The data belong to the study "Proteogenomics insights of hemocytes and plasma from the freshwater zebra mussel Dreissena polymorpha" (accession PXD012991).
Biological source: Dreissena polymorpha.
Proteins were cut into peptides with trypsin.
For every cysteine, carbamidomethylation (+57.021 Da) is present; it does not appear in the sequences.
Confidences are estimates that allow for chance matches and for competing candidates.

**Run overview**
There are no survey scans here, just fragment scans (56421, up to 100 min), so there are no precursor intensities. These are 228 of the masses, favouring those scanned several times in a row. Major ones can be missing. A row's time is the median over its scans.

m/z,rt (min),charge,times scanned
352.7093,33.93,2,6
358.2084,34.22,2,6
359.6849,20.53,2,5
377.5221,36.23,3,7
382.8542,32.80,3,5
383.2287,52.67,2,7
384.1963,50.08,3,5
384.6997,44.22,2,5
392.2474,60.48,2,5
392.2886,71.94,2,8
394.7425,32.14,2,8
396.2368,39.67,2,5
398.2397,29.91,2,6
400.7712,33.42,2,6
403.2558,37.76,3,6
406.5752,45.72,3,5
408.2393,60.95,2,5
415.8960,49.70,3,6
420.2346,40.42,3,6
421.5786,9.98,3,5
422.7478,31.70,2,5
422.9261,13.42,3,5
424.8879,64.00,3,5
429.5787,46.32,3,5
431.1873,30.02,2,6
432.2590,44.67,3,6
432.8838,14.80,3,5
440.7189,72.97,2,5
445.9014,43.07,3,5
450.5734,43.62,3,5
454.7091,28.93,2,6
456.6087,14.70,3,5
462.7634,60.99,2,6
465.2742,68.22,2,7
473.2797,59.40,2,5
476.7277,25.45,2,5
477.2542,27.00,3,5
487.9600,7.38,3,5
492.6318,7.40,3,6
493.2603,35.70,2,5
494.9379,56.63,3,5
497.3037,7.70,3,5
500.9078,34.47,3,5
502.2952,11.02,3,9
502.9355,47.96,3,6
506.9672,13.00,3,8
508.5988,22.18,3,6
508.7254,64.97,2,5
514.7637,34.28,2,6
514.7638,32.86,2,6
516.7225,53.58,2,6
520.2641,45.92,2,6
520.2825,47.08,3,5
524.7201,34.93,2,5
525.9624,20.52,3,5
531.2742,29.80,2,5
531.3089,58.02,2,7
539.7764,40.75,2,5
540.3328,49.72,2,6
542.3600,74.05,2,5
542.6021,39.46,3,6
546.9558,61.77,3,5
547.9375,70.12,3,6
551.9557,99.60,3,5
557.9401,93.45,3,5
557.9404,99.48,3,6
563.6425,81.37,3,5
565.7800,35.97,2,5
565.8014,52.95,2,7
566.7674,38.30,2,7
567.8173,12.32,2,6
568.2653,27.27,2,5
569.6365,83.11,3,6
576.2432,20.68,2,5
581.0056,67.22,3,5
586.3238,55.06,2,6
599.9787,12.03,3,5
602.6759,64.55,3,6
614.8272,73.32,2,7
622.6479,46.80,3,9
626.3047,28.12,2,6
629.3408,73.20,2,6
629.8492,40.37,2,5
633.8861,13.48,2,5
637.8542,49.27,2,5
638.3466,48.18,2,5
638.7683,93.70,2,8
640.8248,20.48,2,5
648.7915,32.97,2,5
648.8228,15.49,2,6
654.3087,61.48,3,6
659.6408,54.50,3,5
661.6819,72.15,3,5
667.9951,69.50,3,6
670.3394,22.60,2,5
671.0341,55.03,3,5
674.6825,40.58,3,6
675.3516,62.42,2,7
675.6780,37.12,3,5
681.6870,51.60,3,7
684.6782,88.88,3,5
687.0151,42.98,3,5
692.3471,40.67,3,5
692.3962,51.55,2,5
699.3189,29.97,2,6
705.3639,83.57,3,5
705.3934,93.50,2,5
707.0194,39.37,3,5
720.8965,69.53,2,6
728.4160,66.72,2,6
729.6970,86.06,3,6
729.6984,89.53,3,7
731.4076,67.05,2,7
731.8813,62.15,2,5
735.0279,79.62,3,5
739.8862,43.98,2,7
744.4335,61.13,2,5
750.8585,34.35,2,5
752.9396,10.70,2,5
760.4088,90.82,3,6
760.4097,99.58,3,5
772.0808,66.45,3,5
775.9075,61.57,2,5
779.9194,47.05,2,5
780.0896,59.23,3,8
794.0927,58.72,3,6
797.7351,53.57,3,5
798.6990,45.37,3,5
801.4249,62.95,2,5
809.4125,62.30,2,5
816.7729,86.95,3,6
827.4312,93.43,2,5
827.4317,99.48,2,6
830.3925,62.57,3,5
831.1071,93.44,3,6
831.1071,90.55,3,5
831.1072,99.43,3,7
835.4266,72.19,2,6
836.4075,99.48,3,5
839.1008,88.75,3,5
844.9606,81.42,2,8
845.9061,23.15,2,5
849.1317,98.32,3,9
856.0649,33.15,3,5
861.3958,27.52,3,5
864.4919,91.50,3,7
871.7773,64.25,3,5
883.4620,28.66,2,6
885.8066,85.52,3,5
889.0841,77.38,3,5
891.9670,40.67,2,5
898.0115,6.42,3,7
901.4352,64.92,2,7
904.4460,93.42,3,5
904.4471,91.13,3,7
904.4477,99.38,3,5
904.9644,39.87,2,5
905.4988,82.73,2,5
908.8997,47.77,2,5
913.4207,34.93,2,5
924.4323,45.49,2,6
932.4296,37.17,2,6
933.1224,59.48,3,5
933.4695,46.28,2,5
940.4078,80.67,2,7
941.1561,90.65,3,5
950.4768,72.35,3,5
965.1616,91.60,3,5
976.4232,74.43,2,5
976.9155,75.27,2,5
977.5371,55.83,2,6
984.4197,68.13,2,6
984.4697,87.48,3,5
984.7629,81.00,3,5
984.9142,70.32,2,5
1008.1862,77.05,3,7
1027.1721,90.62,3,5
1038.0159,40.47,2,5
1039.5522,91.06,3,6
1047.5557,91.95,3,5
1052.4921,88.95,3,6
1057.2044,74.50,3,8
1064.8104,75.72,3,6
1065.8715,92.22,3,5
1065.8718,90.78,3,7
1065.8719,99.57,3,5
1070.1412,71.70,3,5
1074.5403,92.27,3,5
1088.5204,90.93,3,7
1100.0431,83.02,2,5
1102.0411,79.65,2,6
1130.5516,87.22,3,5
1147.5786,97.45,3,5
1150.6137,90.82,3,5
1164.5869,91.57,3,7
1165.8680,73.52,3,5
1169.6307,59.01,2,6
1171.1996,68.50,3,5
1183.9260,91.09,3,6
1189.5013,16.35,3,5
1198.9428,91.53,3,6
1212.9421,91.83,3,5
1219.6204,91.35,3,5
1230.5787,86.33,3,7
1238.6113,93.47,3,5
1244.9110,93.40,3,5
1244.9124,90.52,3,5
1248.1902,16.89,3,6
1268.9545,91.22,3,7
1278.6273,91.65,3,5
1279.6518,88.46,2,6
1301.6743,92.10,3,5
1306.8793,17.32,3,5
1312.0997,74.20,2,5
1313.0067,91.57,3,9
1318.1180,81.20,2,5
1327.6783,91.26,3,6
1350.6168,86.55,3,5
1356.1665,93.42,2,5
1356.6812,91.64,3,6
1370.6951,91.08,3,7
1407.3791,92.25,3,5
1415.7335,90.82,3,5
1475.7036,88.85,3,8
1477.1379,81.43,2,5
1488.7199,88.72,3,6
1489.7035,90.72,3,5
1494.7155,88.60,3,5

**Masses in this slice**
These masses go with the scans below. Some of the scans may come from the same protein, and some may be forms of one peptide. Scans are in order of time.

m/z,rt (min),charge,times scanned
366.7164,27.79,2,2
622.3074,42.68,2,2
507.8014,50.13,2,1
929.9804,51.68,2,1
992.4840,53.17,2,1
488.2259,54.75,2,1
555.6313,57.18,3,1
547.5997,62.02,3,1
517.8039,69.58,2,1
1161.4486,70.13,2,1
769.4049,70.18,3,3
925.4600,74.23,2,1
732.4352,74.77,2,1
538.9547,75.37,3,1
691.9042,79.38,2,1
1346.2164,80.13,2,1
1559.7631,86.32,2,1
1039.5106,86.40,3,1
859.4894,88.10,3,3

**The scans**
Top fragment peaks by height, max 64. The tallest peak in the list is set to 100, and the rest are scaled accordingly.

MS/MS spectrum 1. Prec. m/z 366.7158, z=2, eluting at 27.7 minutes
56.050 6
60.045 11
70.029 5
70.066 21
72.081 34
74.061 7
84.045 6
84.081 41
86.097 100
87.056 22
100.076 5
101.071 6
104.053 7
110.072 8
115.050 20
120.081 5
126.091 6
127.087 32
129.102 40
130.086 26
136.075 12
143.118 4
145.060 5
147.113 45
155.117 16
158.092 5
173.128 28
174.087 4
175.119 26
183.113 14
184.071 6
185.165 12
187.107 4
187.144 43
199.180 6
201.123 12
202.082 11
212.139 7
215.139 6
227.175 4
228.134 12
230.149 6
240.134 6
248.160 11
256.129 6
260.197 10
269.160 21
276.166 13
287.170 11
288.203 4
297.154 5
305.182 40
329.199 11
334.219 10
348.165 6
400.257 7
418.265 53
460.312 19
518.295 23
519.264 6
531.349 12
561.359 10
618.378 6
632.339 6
Rank 1: GGSLLGTK 0.95
From: ATP-dependent 6-phosphofructokinase (DPMN_022614, A0A9D4NMT4)
Peak labels: 60.045 (imm. S), 74.061 (imm. T), 84.081 (imm. K-NH3), 86.097 (imm. L/I), 87.056 (a2+), 115.050 (b2+), 129.102 (y1-H2O+), 130.086 (y1-NH3+), 145.060 (internal-GS), 147.113 (y1+), 174.087 (a3+), 184.071 (b3-H2O+), 199.180 (internal-LL-CO), 201.123 (y4-NH3++), 202.082 (b3+), 227.175 (internal-LL), 230.149 (y2-H2O+), 248.160 (y2+), 287.170 (y3-H2O+), 297.154 (b4-H2O+), 305.182 (y3+), 329.199 (y7-H2O++), 400.257 (y4-H2O+), 418.265 (y4+), 531.349 (y5+), 618.378 (y6+)

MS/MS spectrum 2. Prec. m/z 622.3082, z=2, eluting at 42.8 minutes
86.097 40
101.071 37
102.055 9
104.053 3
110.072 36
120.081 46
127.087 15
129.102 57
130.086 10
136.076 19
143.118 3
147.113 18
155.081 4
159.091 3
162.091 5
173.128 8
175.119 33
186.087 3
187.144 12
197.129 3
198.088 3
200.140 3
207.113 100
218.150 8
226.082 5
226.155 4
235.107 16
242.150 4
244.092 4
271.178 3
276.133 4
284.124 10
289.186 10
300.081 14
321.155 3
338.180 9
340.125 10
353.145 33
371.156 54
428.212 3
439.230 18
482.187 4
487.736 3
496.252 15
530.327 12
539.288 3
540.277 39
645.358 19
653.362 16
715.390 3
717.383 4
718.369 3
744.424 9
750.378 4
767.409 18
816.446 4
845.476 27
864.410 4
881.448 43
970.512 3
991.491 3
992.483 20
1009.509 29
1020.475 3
Rank 1: SFQNNLTTYR 0.99
From: ATP-dependent 6-phosphofructokinase (DPMN_022614, A0A9D4NMT4)
Peak labels: 86.097 (imm. L/I), 101.071 (imm. Q), 120.081 (imm. F), 136.076 (imm. Y), 175.119 (y1+), 207.113 (a2+), 235.107 (b2+), 276.133 (internal-FQ), 321.155 (y2-NH3+), 338.180 (y2+), 439.230 (y3+), 496.252 (y8-H2O++), 540.277 (y4+), 653.362 (y5+), 750.378 (y6-NH3+), 767.409 (y6+), 864.410 (y7-NH3+), 881.448 (y7+), 991.491 (y8-H2O+), 992.483 (y8-NH3+), 1009.509 (y8+)

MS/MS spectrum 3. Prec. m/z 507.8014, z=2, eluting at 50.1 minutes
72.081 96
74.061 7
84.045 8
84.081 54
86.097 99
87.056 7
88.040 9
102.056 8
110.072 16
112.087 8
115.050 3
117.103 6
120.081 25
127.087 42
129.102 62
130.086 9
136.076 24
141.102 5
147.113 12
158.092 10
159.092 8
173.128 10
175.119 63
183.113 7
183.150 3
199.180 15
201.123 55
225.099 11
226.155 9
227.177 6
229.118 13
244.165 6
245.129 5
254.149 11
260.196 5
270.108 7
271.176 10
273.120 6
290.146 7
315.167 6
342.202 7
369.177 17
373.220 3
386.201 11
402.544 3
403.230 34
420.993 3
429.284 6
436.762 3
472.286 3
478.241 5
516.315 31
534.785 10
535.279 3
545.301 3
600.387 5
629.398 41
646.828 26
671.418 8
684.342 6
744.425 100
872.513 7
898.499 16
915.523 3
Rank 1: VK[+43.0058]DLIIDR 0.55; or [+43.0058]-VKDLIIDR 0.35
From: ATP-dependent 6-phosphofructokinase (DPMN_022614, A0A9D4NMT4)
Peak labels under the best match: 72.081 (imm. V), 86.097 (imm. L/I), 88.040 (imm. D), 112.087 (imm. R-NH3), 158.092 (y1-NH3+), 175.119 (y1+), 199.180 (internal-LI-CO), 201.123 (internal-DL-CO), 227.177 (internal-LI), 229.118 (internal-DL), 254.149 (b2-NH3+), 271.176 (b2+), 273.120 (y2-NH3+), 290.146 (y2+), 342.202 (internal-DLI), 369.177 (b3-NH3+), 386.201 (b3+), 403.230 (y3+), 516.315 (y4+), 629.398 (y5+), 744.425 (y6+), 898.499 (y7-NH3+), 915.523 (y7+)

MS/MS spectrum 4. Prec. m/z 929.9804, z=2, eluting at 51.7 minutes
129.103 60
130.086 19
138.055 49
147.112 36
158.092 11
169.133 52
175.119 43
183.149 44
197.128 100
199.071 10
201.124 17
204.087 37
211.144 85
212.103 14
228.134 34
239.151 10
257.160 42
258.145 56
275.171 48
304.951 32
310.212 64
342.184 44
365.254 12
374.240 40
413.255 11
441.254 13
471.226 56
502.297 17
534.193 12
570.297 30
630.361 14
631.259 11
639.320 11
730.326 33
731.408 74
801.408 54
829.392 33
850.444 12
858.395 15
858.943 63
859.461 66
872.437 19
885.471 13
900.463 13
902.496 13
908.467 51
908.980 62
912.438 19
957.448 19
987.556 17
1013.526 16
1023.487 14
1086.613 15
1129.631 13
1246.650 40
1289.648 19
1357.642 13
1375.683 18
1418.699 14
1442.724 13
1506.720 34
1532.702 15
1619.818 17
Rank 1: VPLMECVQK[+43.0058]TQQVQK 0.85
From: ATP-dependent 6-phosphofructokinase (DPMN_022614, A0A9D4NMT4)
Peak labels: 129.103 (y1-H2O+), 130.086 (y1-NH3+), 147.112 (y1+), 169.133 (a2+), 197.128 (b2+), 257.160 (y2-H2O+), 258.145 (y2-NH3+), 275.171 (y2+), 310.212 (b3+), 342.184 (internal-PLM), 374.240 (y3+), 413.255 (a4+), 441.254 (b4+), 471.226 (internal-PLME), 502.297 (y4+), 570.297 (b5+), 630.361 (y5+), 631.259 (internal-PLMEC), 730.326 (b6+), 731.408 (y6+), 829.392 (b7+), 885.471 (y7-NH3+), 902.496 (y7+), 957.448 (b8+), 1013.526 (y8-NH3+), 1129.631 (y9+), 1289.648 (y10+), 1357.642 (b11+), 1418.699 (y11+), 1532.702 (y12-NH3+)

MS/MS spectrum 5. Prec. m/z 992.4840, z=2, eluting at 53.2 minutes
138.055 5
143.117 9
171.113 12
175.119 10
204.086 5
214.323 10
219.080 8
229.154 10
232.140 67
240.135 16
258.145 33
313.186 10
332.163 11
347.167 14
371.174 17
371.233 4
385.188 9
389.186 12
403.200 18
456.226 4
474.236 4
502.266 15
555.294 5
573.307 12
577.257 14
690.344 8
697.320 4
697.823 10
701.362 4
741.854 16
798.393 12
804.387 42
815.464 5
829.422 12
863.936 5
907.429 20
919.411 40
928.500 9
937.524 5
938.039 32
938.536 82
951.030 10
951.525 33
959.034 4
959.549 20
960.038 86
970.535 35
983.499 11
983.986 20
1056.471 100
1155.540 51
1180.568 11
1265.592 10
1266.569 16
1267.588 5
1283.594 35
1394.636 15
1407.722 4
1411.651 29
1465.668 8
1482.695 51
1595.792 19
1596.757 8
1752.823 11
Rank 1: AVSMLAQQVHDNLTEDGR 0.99
From: ATP-dependent 6-phosphofructokinase (DPMN_022614, A0A9D4NMT4)
Peak labels: 143.117 (a2+), 171.113 (b2+), 175.119 (y1+), 219.080 (internal-SM), 232.140 (y2+), 240.135 (b3-H2O+), 258.145 (b3+), 313.186 (internal-LAQ), 332.163 (internal-SML), 347.167 (y3+), 371.174 (b4-H2O+), 389.186 (b4+), 403.200 (internal-SMLA), 502.266 (b5+), 555.294 (b6-H2O+), 573.307 (b6+), 577.257 (y5+), 690.344 (y6+), 697.320 (y12-H2O++), 697.823 (y12-NH3++), 701.362 (b7+), 741.854 (y13++), 798.393 (y14++), 804.387 (y7+), 829.422 (b8+), 907.429 (y16++), 919.411 (y8+), 928.500 (b9+), 1056.471 (y9+), 1155.540 (y10+), 1180.568 (b11+), 1265.592 (y11-H2O+), 1266.569 (y11-NH3+), 1283.594 (y11+), 1394.636 (y12-NH3+), 1407.722 (b13+), 1411.651 (y12+), 1465.668 (y13-NH3+), 1482.695 (y13+), 1595.792 (y14+), 1752.823 (b16+)

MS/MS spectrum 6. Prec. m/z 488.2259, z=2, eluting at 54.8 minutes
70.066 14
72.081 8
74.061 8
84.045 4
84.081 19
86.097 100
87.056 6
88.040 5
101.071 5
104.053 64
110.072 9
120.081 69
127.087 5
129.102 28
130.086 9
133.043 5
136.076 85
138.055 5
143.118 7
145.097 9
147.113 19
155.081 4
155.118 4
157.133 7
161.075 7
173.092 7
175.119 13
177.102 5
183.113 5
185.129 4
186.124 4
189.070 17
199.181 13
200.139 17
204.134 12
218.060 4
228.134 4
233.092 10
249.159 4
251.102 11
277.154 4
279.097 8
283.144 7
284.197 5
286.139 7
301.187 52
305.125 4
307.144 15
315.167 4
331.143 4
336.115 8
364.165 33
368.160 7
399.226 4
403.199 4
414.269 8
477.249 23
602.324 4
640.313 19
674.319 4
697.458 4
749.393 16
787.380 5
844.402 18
Rank 1: MGFYLGCK 0.99
From: ATP-dependent 6-phosphofructokinase (DPMN_022614, A0A9D4NMT4)
Peak labels: 84.081 (imm. K-NH3), 86.097 (imm. L/I), 104.053 (imm. M), 120.081 (imm. F), 129.102 (y1-H2O+), 130.086 (y1-NH3+), 133.043 (imm. C(cam)), 136.076 (imm. Y), 147.113 (y1+), 161.075 (a2+), 189.070 (b2+), 218.060 (internal-GC), 249.159 (internal-YL-CO), 277.154 (internal-YL), 307.144 (y2+), 331.143 (internal-LGC), 364.165 (y3+), 368.160 (internal-GFY), 477.249 (y4+), 640.313 (y5+), 787.380 (y6+), 844.402 (y7+)

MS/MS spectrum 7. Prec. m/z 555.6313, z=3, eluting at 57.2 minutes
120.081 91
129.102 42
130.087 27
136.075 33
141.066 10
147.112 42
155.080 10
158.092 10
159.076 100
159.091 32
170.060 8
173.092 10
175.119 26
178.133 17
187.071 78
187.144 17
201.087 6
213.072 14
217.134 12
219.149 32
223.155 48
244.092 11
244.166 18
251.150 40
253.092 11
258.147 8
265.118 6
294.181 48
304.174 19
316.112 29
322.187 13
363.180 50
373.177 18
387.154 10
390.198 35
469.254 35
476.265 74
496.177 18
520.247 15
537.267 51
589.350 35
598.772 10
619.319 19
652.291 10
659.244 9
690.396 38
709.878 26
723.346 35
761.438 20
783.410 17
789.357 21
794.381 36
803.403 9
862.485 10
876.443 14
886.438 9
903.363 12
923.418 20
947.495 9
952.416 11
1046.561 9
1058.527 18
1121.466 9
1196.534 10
Rank 1: VFTRDPSTATLLGMR 0.99
From: ATP-dependent 6-phosphofructokinase (DPMN_022614, A0A9D4NMT4)
Peak labels: 120.081 (imm. F), 158.092 (y1-NH3+), 175.119 (y1+), 219.149 (a2+), 363.180 (y3+), 476.265 (y4+), 589.350 (y5+), 619.319 (b5+), 690.396 (y6+), 709.878 (y13++), 761.438 (y7+), 783.410 (y14++), 803.403 (b7+), 862.485 (y8+), 886.438 (b8-H2O+), 1046.561 (y10+), 1058.527 (b10-H2O+)
Probable second peptide in the scan: HLAFPFYHDQDFK [z=3] - 147.112 (y1+), 251.150 (b2+), 294.181 (y2+), 322.187 (b3+), 469.254 (b4+), 537.267 (y4+), 652.291 (y5+), 789.357 (y6+), 876.443 (b7+), 952.416 (y7+), 1196.534 (y9+)

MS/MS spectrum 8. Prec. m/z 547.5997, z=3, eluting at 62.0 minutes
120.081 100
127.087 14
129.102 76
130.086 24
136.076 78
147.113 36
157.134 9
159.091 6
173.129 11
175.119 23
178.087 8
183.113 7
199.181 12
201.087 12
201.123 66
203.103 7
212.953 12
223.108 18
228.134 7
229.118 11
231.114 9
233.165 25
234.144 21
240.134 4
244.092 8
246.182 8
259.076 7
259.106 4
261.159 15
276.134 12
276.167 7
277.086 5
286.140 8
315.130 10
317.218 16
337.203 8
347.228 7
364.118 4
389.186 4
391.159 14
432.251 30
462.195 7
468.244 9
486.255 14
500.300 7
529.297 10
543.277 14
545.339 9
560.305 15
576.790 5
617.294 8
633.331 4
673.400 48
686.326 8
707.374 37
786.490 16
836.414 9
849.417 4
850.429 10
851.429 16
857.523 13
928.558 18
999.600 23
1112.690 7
Rank 1: DIKEMSTEFQDAVK 0.99
From: proton-translocating NAD(P)(+) transhydrogenase (DPMN_020979, A0A9D4NLG1)
Peak labels: 120.081 (imm. F), 129.102 (y1-H2O+), 130.086 (y1-NH3+), 147.113 (y1+), 201.123 (a2+), 229.118 (b2+), 246.182 (y2+), 286.140 (internal-DAV), 315.130 (internal-QDA), 317.218 (y3+), 389.186 (internal-KEM), 391.159 (internal-FQD), 462.195 (internal-FQDA), 468.244 (b4-H2O+), 486.255 (b4+), 543.277 (y5-NH3+), 560.305 (y5+), 617.294 (b5+), 686.326 (b6-H2O+), 707.374 (y6+), 836.414 (y7+)
Probable second peptide in the scan: YSEM[+15.9949]IAAALGALKER [z=3] - 175.119 (y1+), 545.339 (y4+), 673.400 (y6+), 857.523 (y8+), 928.558 (y9+), 999.600 (y10+)

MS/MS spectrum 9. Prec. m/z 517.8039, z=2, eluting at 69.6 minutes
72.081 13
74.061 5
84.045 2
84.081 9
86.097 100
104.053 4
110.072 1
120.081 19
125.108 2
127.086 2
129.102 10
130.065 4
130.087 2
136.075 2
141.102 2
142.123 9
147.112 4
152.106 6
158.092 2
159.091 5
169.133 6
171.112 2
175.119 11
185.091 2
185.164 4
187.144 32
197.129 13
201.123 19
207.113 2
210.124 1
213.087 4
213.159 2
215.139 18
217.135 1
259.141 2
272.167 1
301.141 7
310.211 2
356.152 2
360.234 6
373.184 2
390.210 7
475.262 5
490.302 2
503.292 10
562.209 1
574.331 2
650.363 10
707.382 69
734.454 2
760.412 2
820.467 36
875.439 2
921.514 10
Rank 1: LTIGFLNTR 0.99
From: 5'-nucleotidase (DPMN_182269, A0A9D4I603)
Peak labels: 74.061 (imm. T), 86.097 (imm. L/I), 120.081 (imm. F), 158.092 (y1-NH3+), 171.112 (internal-IG), 175.119 (y1+), 187.144 (a2+), 197.129 (b2-H2O+), 215.139 (b2+), 259.141 (y2-NH3+), 310.211 (b3-H2O+), 373.184 (y3-NH3+), 390.210 (y3+), 503.292 (y4+), 650.363 (y5+), 707.382 (y6+), 820.467 (y7+), 921.514 (y8+)

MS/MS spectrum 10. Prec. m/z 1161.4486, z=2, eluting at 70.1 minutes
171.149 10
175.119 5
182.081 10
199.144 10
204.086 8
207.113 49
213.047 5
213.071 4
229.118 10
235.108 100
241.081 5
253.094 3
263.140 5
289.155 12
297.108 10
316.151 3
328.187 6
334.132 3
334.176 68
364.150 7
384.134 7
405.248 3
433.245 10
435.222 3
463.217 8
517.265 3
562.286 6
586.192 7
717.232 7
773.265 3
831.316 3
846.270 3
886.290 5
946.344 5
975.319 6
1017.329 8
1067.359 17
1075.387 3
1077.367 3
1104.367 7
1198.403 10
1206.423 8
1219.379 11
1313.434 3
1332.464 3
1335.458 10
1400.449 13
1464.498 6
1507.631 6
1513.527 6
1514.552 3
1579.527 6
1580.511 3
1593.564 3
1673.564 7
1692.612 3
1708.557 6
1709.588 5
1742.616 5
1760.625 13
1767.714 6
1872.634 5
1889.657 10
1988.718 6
Rank 1: AYVVESCISDMHDMEEEDY 0.99
From: ATP-dependent 6-phosphofructokinase (DPMN_022614, A0A9D4NMT4)
Peak labels: 171.149 (internal-VV-CO), 182.081 (y1+), 199.144 (internal-VV), 207.113 (a2+), 229.118 (internal-VE), 235.108 (b2+), 253.094 (internal-HD), 263.140 (internal-YV), 297.108 (y2+), 316.151 (internal-VES), 328.187 (internal-VVE), 334.176 (b3+), 384.134 (internal-DMH), 405.248 (a4+), 433.245 (b4+), 562.286 (b5+), 1067.359 (y8+), 1198.403 (y9+), 1313.434 (y10+), 1400.449 (y11+), 1507.631 (b13+), 1513.527 (y12+), 1673.564 (y13+), 1742.616 (y14-H2O+), 1760.625 (y14+), 1767.714 (b15+), 1889.657 (y15+), 1988.718 (y16+)

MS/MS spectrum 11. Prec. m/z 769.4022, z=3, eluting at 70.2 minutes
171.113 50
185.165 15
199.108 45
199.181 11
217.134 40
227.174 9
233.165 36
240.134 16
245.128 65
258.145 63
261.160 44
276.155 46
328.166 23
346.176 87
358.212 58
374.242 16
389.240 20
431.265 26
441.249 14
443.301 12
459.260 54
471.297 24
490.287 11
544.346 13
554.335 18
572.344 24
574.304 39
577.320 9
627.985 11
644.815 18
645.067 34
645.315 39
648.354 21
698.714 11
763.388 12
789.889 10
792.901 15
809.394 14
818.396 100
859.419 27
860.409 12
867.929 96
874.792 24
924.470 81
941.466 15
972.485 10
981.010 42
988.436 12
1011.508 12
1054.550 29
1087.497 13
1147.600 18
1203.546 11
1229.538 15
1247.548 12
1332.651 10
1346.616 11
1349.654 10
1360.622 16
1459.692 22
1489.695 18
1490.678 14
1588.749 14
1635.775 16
Rank 1: TPFLLVGTQSDLRDDASTIEK 0.99
From: Small monomeric GTPase (DPMN_128980, A0A9D4H4Y2)
Peak labels: 171.113 (a2+), 199.108 (b2+), 199.181 (internal-LL-CO), 217.134 (internal-PF-CO), 227.174 (internal-LL), 233.165 (internal-FL-CO), 245.128 (internal-PF), 258.145 (y2-H2O+), 261.160 (internal-FL), 276.155 (y2+), 328.166 (b3-H2O+), 346.176 (b3+), 358.212 (internal-PFL), 374.242 (internal-FLL), 389.240 (y3+), 431.265 (a4+), 441.249 (b4-H2O+), 459.260 (b4+), 471.297 (internal-PFLL), 490.287 (y4+), 544.346 (a5+), 554.335 (b5-H2O+), 572.344 (b5+), 574.304 (y10++), 577.320 (y5+), 648.354 (y6+), 763.388 (y7+), 789.889 (y14++), 809.394 (y15-H2O++), 818.396 (y15++), 859.419 (y16-NH3++), 867.929 (y16++), 924.470 (y17++), 981.010 (y18++), 1054.550 (y19++), 1147.600 (y10+), 1349.654 (y12+), 1459.692 (y13-H2O+), 1635.775 (y15+)

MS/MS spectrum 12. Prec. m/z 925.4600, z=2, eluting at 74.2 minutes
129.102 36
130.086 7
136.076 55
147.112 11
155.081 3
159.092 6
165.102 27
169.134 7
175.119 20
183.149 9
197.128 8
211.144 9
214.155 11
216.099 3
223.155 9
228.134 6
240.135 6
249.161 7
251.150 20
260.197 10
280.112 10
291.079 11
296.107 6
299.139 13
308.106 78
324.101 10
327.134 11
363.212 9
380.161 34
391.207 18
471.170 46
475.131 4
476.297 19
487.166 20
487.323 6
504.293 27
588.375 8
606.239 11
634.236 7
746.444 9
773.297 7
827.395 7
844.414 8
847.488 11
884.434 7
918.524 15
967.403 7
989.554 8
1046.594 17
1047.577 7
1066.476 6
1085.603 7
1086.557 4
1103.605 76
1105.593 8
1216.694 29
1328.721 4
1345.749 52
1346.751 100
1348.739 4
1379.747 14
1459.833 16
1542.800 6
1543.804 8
Rank 1: FCYYIGGAATSATNILK 0.99
From: Mesencephalic astrocyte-derived neurotrophic factor homolog (DPMN_004464, A0A9D4MNK8)
Peak labels: 129.102 (y1-H2O+), 130.086 (y1-NH3+), 136.076 (imm. Y), 147.112 (y1+), 216.099 (internal-TN), 228.134 (internal-NI), 260.197 (y2+), 280.112 (a2+), 296.107 (internal-CY-CO), 299.139 (internal-YY-CO), 308.106 (b2+), 324.101 (internal-CY), 327.134 (internal-YY), 471.170 (b3+), 487.166 (internal-CYY), 487.323 (y4+), 588.375 (y5+), 606.239 (a4+), 634.236 (b4+), 746.444 (y7+), 847.488 (y8+), 918.524 (y9+), 989.554 (y10+), 1046.594 (y11+), 1085.603 (y12-H2O+), 1103.605 (y12+), 1216.694 (y13+), 1379.747 (y14+), 1542.800 (y15+), 1543.804 (y15+ isotope)

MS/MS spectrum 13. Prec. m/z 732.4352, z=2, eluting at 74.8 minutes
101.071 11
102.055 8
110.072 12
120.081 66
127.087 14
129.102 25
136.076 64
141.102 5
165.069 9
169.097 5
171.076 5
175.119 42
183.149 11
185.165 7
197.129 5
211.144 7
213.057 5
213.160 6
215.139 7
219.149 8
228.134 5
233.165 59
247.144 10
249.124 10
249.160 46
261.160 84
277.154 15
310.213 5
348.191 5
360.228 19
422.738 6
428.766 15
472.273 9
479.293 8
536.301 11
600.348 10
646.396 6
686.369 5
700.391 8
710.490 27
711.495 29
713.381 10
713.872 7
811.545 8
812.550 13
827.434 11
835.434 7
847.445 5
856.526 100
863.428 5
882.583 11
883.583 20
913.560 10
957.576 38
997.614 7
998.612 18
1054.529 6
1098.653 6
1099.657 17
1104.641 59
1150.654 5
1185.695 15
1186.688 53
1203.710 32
Rank 1: FLVFTPLTELKR 0.99
From: ATP-dependent 6-phosphofructokinase (DPMN_022614, A0A9D4NMT4)
Peak labels: 102.055 (imm. E), 120.081 (imm. F), 175.119 (y1+), 183.149 (internal-PL-CO), 185.165 (internal-LV-CO), 197.129 (internal-LT-H2O), 211.144 (internal-PL), 213.160 (internal-LV), 215.139 (internal-LT), 219.149 (internal-VF-CO), 233.165 (a2+), 247.144 (internal-VF), 249.124 (internal-FT), 261.160 (b2+), 348.191 (internal-VFT), 360.228 (b3+), 428.766 (y7++), 479.293 (y8++), 856.526 (y7+), 957.576 (y8+), 1104.641 (y9+), 1185.695 (y10-H2O+), 1186.688 (y10-NH3+), 1203.710 (y10+)

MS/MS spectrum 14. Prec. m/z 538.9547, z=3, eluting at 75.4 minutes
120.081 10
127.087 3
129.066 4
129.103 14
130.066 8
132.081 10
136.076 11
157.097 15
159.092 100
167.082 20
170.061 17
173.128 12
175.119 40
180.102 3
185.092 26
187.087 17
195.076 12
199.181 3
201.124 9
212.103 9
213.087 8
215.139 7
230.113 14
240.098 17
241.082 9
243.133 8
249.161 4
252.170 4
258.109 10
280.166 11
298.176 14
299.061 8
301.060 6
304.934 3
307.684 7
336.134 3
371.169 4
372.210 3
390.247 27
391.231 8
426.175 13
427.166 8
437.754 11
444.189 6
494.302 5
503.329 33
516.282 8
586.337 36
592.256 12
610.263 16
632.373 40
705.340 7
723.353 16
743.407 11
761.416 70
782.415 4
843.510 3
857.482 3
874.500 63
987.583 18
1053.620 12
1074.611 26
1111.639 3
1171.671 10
Rank 1: QEWPSILEELSKR 0.99
From: ATP-dependent 6-phosphofructokinase (DPMN_022614, A0A9D4NMT4)
Peak labels: 157.097 (internal-PS-CO), 159.092 (imm. W), 167.082 (internal-PS-H2O), 173.128 (internal-SI-CO), 175.119 (y1+), 185.092 (internal-PS), 201.124 (internal-SI), 215.139 (internal-LE-CO), 230.113 (a2+), 240.098 (b2-H2O+), 241.082 (b2-NH3+), 243.133 (internal-LE), 252.170 (y4++), 258.109 (b2+), 280.166 (internal-PSI-H2O), 298.176 (internal-PSI), 307.684 (y5-H2O++), 371.169 (internal-WPS), 372.210 (y6-H2O++), 390.247 (y3+), 391.231 (y10+++), 426.175 (b3-H2O+), 427.166 (b3-NH3+), 437.754 (y7++), 444.189 (b3+), 503.329 (y4+), 586.337 (y10++), 610.263 (b5-H2O+), 632.373 (y5+), 723.353 (b6-H2O+), 743.407 (y6-H2O+), 761.416 (y6+), 874.500 (y7+), 987.583 (y8+), 1074.611 (y9+), 1171.671 (y10+)

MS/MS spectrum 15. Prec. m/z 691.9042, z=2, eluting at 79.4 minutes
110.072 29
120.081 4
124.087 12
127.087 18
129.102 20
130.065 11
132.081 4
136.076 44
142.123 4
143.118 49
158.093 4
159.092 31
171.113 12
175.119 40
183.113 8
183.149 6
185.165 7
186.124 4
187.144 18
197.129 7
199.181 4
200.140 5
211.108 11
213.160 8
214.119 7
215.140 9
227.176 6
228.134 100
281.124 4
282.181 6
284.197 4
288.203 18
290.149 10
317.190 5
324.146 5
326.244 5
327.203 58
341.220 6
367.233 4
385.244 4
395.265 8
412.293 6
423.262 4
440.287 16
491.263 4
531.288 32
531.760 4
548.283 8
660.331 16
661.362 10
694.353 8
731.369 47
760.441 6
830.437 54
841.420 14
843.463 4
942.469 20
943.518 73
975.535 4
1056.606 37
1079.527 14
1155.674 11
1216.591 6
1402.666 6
Rank 1: LNVILVAEGAIDR 0.99
From: ATP-dependent 6-phosphofructokinase (DPMN_022614, A0A9D4NMT4)
Peak labels: 143.118 (internal-VA-CO), 158.093 (y1-NH3+), 171.113 (internal-VA), 175.119 (y1+), 185.165 (internal-VI-CO), 186.124 (internal-NV-CO), 199.181 (internal-IL-CO), 200.140 (a2+), 211.108 (b2-NH3+), 213.160 (internal-VI), 214.119 (internal-NV), 227.176 (internal-IL), 228.134 (b2+), 284.197 (internal-LVA), 290.149 (y2+), 326.244 (internal-VIL), 327.203 (b3+), 412.293 (a4+), 423.262 (b4-NH3+), 440.287 (b4+), 531.288 (y5+), 660.331 (y6+), 731.369 (y7+), 830.437 (y8+), 943.518 (y9+), 1056.606 (y10+), 1155.674 (y11+)

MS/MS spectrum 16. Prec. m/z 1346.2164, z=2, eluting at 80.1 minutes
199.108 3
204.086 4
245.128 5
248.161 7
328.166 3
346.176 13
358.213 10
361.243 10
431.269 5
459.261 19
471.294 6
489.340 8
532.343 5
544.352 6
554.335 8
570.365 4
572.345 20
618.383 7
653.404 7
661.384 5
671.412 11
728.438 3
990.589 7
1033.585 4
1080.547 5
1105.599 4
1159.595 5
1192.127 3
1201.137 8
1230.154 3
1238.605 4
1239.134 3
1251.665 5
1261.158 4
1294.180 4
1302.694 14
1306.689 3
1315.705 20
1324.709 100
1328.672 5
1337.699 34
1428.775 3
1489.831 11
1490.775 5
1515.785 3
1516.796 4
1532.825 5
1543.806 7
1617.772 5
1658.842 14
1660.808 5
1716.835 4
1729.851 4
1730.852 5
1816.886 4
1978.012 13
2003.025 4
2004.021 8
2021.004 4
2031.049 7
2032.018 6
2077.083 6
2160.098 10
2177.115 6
Compared with scan 11, this peptide measures about 385.23 Da heavier. The peaks in common include scan 11's b2+, b3+, b4+ and b5+. Shifted by that mass: that scan's y2+ to 661.384 (y5+ here), y6+ to 1033.585 (y9+ here), y10+ to 1532.825 (y13+ here), y15+ to 2021.004 (y18+ here).
Rank 1: TPFLLVGTQSDLRDDASTIEK[+43.0058]LTK 0.90
From: Small monomeric GTPase (DPMN_128980, A0A9D4H4Y2)
Peak labels: 199.108 (b2+), 245.128 (internal-PF), 248.161 (y2+), 328.166 (b3-H2O+), 346.176 (b3+), 358.213 (internal-PFL), 361.243 (y3+), 459.261 (b4+), 471.294 (internal-PFLL), 532.343 (y4+), 544.352 (a5+), 554.335 (b5-H2O+), 570.365 (internal-PFLLV), 572.345 (b5+), 653.404 (b6-H2O+), 661.384 (y5+), 671.412 (b6+), 728.438 (b7+), 1033.585 (y9+), 1080.547 (b20++), 1159.595 (b11+), 1337.699 (precursor-NH3++), 1428.775 (b13+), 1515.785 (y13-NH3+), 1516.796 (y13-NH3+ isotope), 1532.825 (y13+), 1543.806 (b14+), 1658.842 (b15+), 1729.851 (b16+), 1730.852 (b16+ isotope), 1816.886 (b17+), 2003.025 (y18-H2O+), 2004.021 (y18-NH3+), 2021.004 (y18+), 2031.049 (b19+), 2160.098 (b20+)

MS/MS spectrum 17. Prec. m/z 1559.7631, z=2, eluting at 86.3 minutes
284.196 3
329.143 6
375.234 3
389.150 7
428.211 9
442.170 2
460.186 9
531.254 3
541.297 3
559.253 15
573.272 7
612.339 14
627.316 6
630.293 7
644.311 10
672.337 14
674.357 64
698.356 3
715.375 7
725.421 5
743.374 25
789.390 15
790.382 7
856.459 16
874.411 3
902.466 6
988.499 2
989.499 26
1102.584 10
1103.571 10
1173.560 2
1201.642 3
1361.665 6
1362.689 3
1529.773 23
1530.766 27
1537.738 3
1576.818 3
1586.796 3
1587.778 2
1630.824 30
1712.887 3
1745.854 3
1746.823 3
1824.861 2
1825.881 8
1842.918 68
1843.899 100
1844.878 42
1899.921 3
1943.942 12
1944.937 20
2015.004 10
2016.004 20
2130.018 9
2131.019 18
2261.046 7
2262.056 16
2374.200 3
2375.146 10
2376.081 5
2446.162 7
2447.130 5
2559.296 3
Rank 1: MGAEAVLALMDATPDTPACVISLDGNQTVR at M+2 0.99
From: ATP-dependent 6-phosphofructokinase (DPMN_022614, A0A9D4NMT4)
Peak labels: 284.196 (internal-AVL), 329.143 (internal-GAEA), 375.234 (y3+), 389.150 (b4+), 442.170 (b5-H2O+), 460.186 (b5+), 559.253 (b6+), 672.337 (b7+), 674.357 (y6+), 715.375 (a8+), 743.374 (b8+), 789.390 (y7+), 856.459 (b9+), 902.466 (y8+), 989.499 (y9+), 1102.584 (y10+), 1173.560 (b12+), 1201.642 (y11+), 1361.665 (y12+), 1529.773 (y14+), 1530.766 (y14+ isotope), 1630.824 (y15+), 1745.854 (y16+), 1825.881 (y17-NH3+), 1842.918 (y17+), 1943.942 (y18+), 1944.937 (y18+ isotope), 2015.004 (y19+), 2016.004 (y19+ isotope), 2130.018 (y20+), 2131.019 (y20+ isotope), 2261.046 (y21+), 2262.056 (y21+ isotope)

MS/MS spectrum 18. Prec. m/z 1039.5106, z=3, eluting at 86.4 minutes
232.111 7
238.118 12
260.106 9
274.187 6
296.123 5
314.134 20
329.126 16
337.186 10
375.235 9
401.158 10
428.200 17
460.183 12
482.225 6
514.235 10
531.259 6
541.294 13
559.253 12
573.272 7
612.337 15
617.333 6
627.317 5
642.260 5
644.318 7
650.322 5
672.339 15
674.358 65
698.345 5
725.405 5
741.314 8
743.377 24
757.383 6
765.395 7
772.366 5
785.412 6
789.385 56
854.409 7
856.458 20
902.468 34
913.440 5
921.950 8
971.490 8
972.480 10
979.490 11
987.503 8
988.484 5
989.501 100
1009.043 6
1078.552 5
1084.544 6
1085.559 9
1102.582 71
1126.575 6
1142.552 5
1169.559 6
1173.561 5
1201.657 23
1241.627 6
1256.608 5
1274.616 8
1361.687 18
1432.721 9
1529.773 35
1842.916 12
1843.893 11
Rank 1: MGAEAVLALMDATPDTPACVISLDGNQTVR 0.99
From: ATP-dependent 6-phosphofructokinase (DPMN_022614, A0A9D4NMT4)
Peak labels: 232.111 (a3+), 260.106 (b3+), 274.187 (y2+), 296.123 (internal-TPD-H2O), 314.134 (internal-TPD), 329.126 (internal-PAC), 375.235 (y3+), 460.183 (b5+), 482.225 (internal-PDTPA), 531.259 (a6+), 559.253 (b6+), 617.333 (y5+), 642.260 (internal-PDTPAC), 672.339 (b7+), 674.358 (y6+), 743.377 (b8+), 765.395 (y14++), 772.366 (y7-NH3+), 789.385 (y7+), 856.458 (b9+), 902.468 (y8+), 913.440 (y17-NH3++), 921.950 (y17++), 971.490 (y9-H2O+), 972.480 (y18++), 987.503 (b10+), 989.501 (y9+), 1085.559 (y10-NH3+), 1102.582 (y10+), 1173.561 (b12+), 1201.657 (y11+), 1256.608 (b13-H2O+), 1274.616 (b13+), 1361.687 (y12+), 1432.721 (y13+), 1529.773 (y14+), 1842.916 (y17+)

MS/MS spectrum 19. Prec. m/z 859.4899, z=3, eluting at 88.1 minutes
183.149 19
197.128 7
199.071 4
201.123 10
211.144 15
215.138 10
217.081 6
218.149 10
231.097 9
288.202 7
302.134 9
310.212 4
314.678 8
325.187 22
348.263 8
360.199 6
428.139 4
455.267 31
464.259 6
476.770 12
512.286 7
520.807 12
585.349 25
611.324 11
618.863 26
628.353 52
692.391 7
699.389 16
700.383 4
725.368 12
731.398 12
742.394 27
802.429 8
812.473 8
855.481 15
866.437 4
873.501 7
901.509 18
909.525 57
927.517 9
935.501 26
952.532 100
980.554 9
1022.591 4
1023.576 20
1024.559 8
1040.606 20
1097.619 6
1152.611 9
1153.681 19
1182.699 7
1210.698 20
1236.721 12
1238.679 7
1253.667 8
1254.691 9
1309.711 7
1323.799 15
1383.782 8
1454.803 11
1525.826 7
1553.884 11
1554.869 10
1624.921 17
Rank 1: unidentified

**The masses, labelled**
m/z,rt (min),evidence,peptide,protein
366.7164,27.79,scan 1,GGSLLGTK,ATP-dependent 6-phosphofructokinase (A0A9D4NMT4)
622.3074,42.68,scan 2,SFQNNLTTYR,ATP-dependent 6-phosphofructokinase (A0A9D4NMT4)
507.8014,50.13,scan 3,VK[+43.0058]DLIIDR (site uncertain),ATP-dependent 6-phosphofructokinase (A0A9D4NMT4)
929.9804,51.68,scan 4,VPLMECVQK[+43.0058]TQQVQK,ATP-dependent 6-phosphofructokinase (A0A9D4NMT4)
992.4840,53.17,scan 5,AVSMLAQQVHDNLTEDGR,ATP-dependent 6-phosphofructokinase (A0A9D4NMT4)
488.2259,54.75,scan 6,MGFYLGCK,ATP-dependent 6-phosphofructokinase (A0A9D4NMT4)
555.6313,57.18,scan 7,VFTRDPSTATLLGMR,ATP-dependent 6-phosphofructokinase (A0A9D4NMT4)
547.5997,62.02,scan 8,DIKEMSTEFQDAVK,proton-translocating NAD(P)(+) transhydrogenase (A0A9D4NLG1)
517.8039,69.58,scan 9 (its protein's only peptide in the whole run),LTIGFLNTR,5'-nucleotidase (A0A9D4I603) (rests on one peptide)
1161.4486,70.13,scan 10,AYVVESCISDMHDMEEEDY,ATP-dependent 6-phosphofructokinase (A0A9D4NMT4)
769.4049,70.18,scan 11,TPFLLVGTQSDLRDDASTIEK,Small monomeric GTPase (A0A9D4H4Y2)
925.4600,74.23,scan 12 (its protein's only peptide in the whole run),FCYYIGGAATSATNILK,Mesencephalic astrocyte-derived neurotrophic factor homolog (A0A9D4MNK8) (rests on one peptide)
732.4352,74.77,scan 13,FLVFTPLTELKR,ATP-dependent 6-phosphofructokinase (A0A9D4NMT4)
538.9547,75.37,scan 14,QEWPSILEELSKR,ATP-dependent 6-phosphofructokinase (A0A9D4NMT4)
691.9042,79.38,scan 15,LNVILVAEGAIDR,ATP-dependent 6-phosphofructokinase (A0A9D4NMT4)
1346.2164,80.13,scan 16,TPFLLVGTQSDLRDDASTIEK[+43.0058]LTK,Small monomeric GTPase (A0A9D4H4Y2)
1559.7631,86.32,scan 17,MGAEAVLALMDATPDTPACVISLDGNQTVR at M+2,ATP-dependent 6-phosphofructokinase (A0A9D4NMT4)
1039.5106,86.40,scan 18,MGAEAVLALMDATPDTPACVISLDGNQTVR,ATP-dependent 6-phosphofructokinase (A0A9D4NMT4)
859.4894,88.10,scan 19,not assigned,-

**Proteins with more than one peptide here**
- Scans 1, 2, 3, 4, 5, 6, 7, 10, 13, 14, 15, 17 and 18: 12 peptides of ATP-dependent 6-phosphofructokinase (DPMN_022614, A0A9D4NMT4). These scans cover residues 56-63, 146-158, 273-285, 295-302, 332-376, 393-402, 496-503, 718-750, 753-764 and 795-813 of its 813 residues.
- Scans 11 and 16: 2 peptides of Small monomeric GTPase (DPMN_128980, A0A9D4H4Y2). These scans cover residues 202-225 of its 414 residues.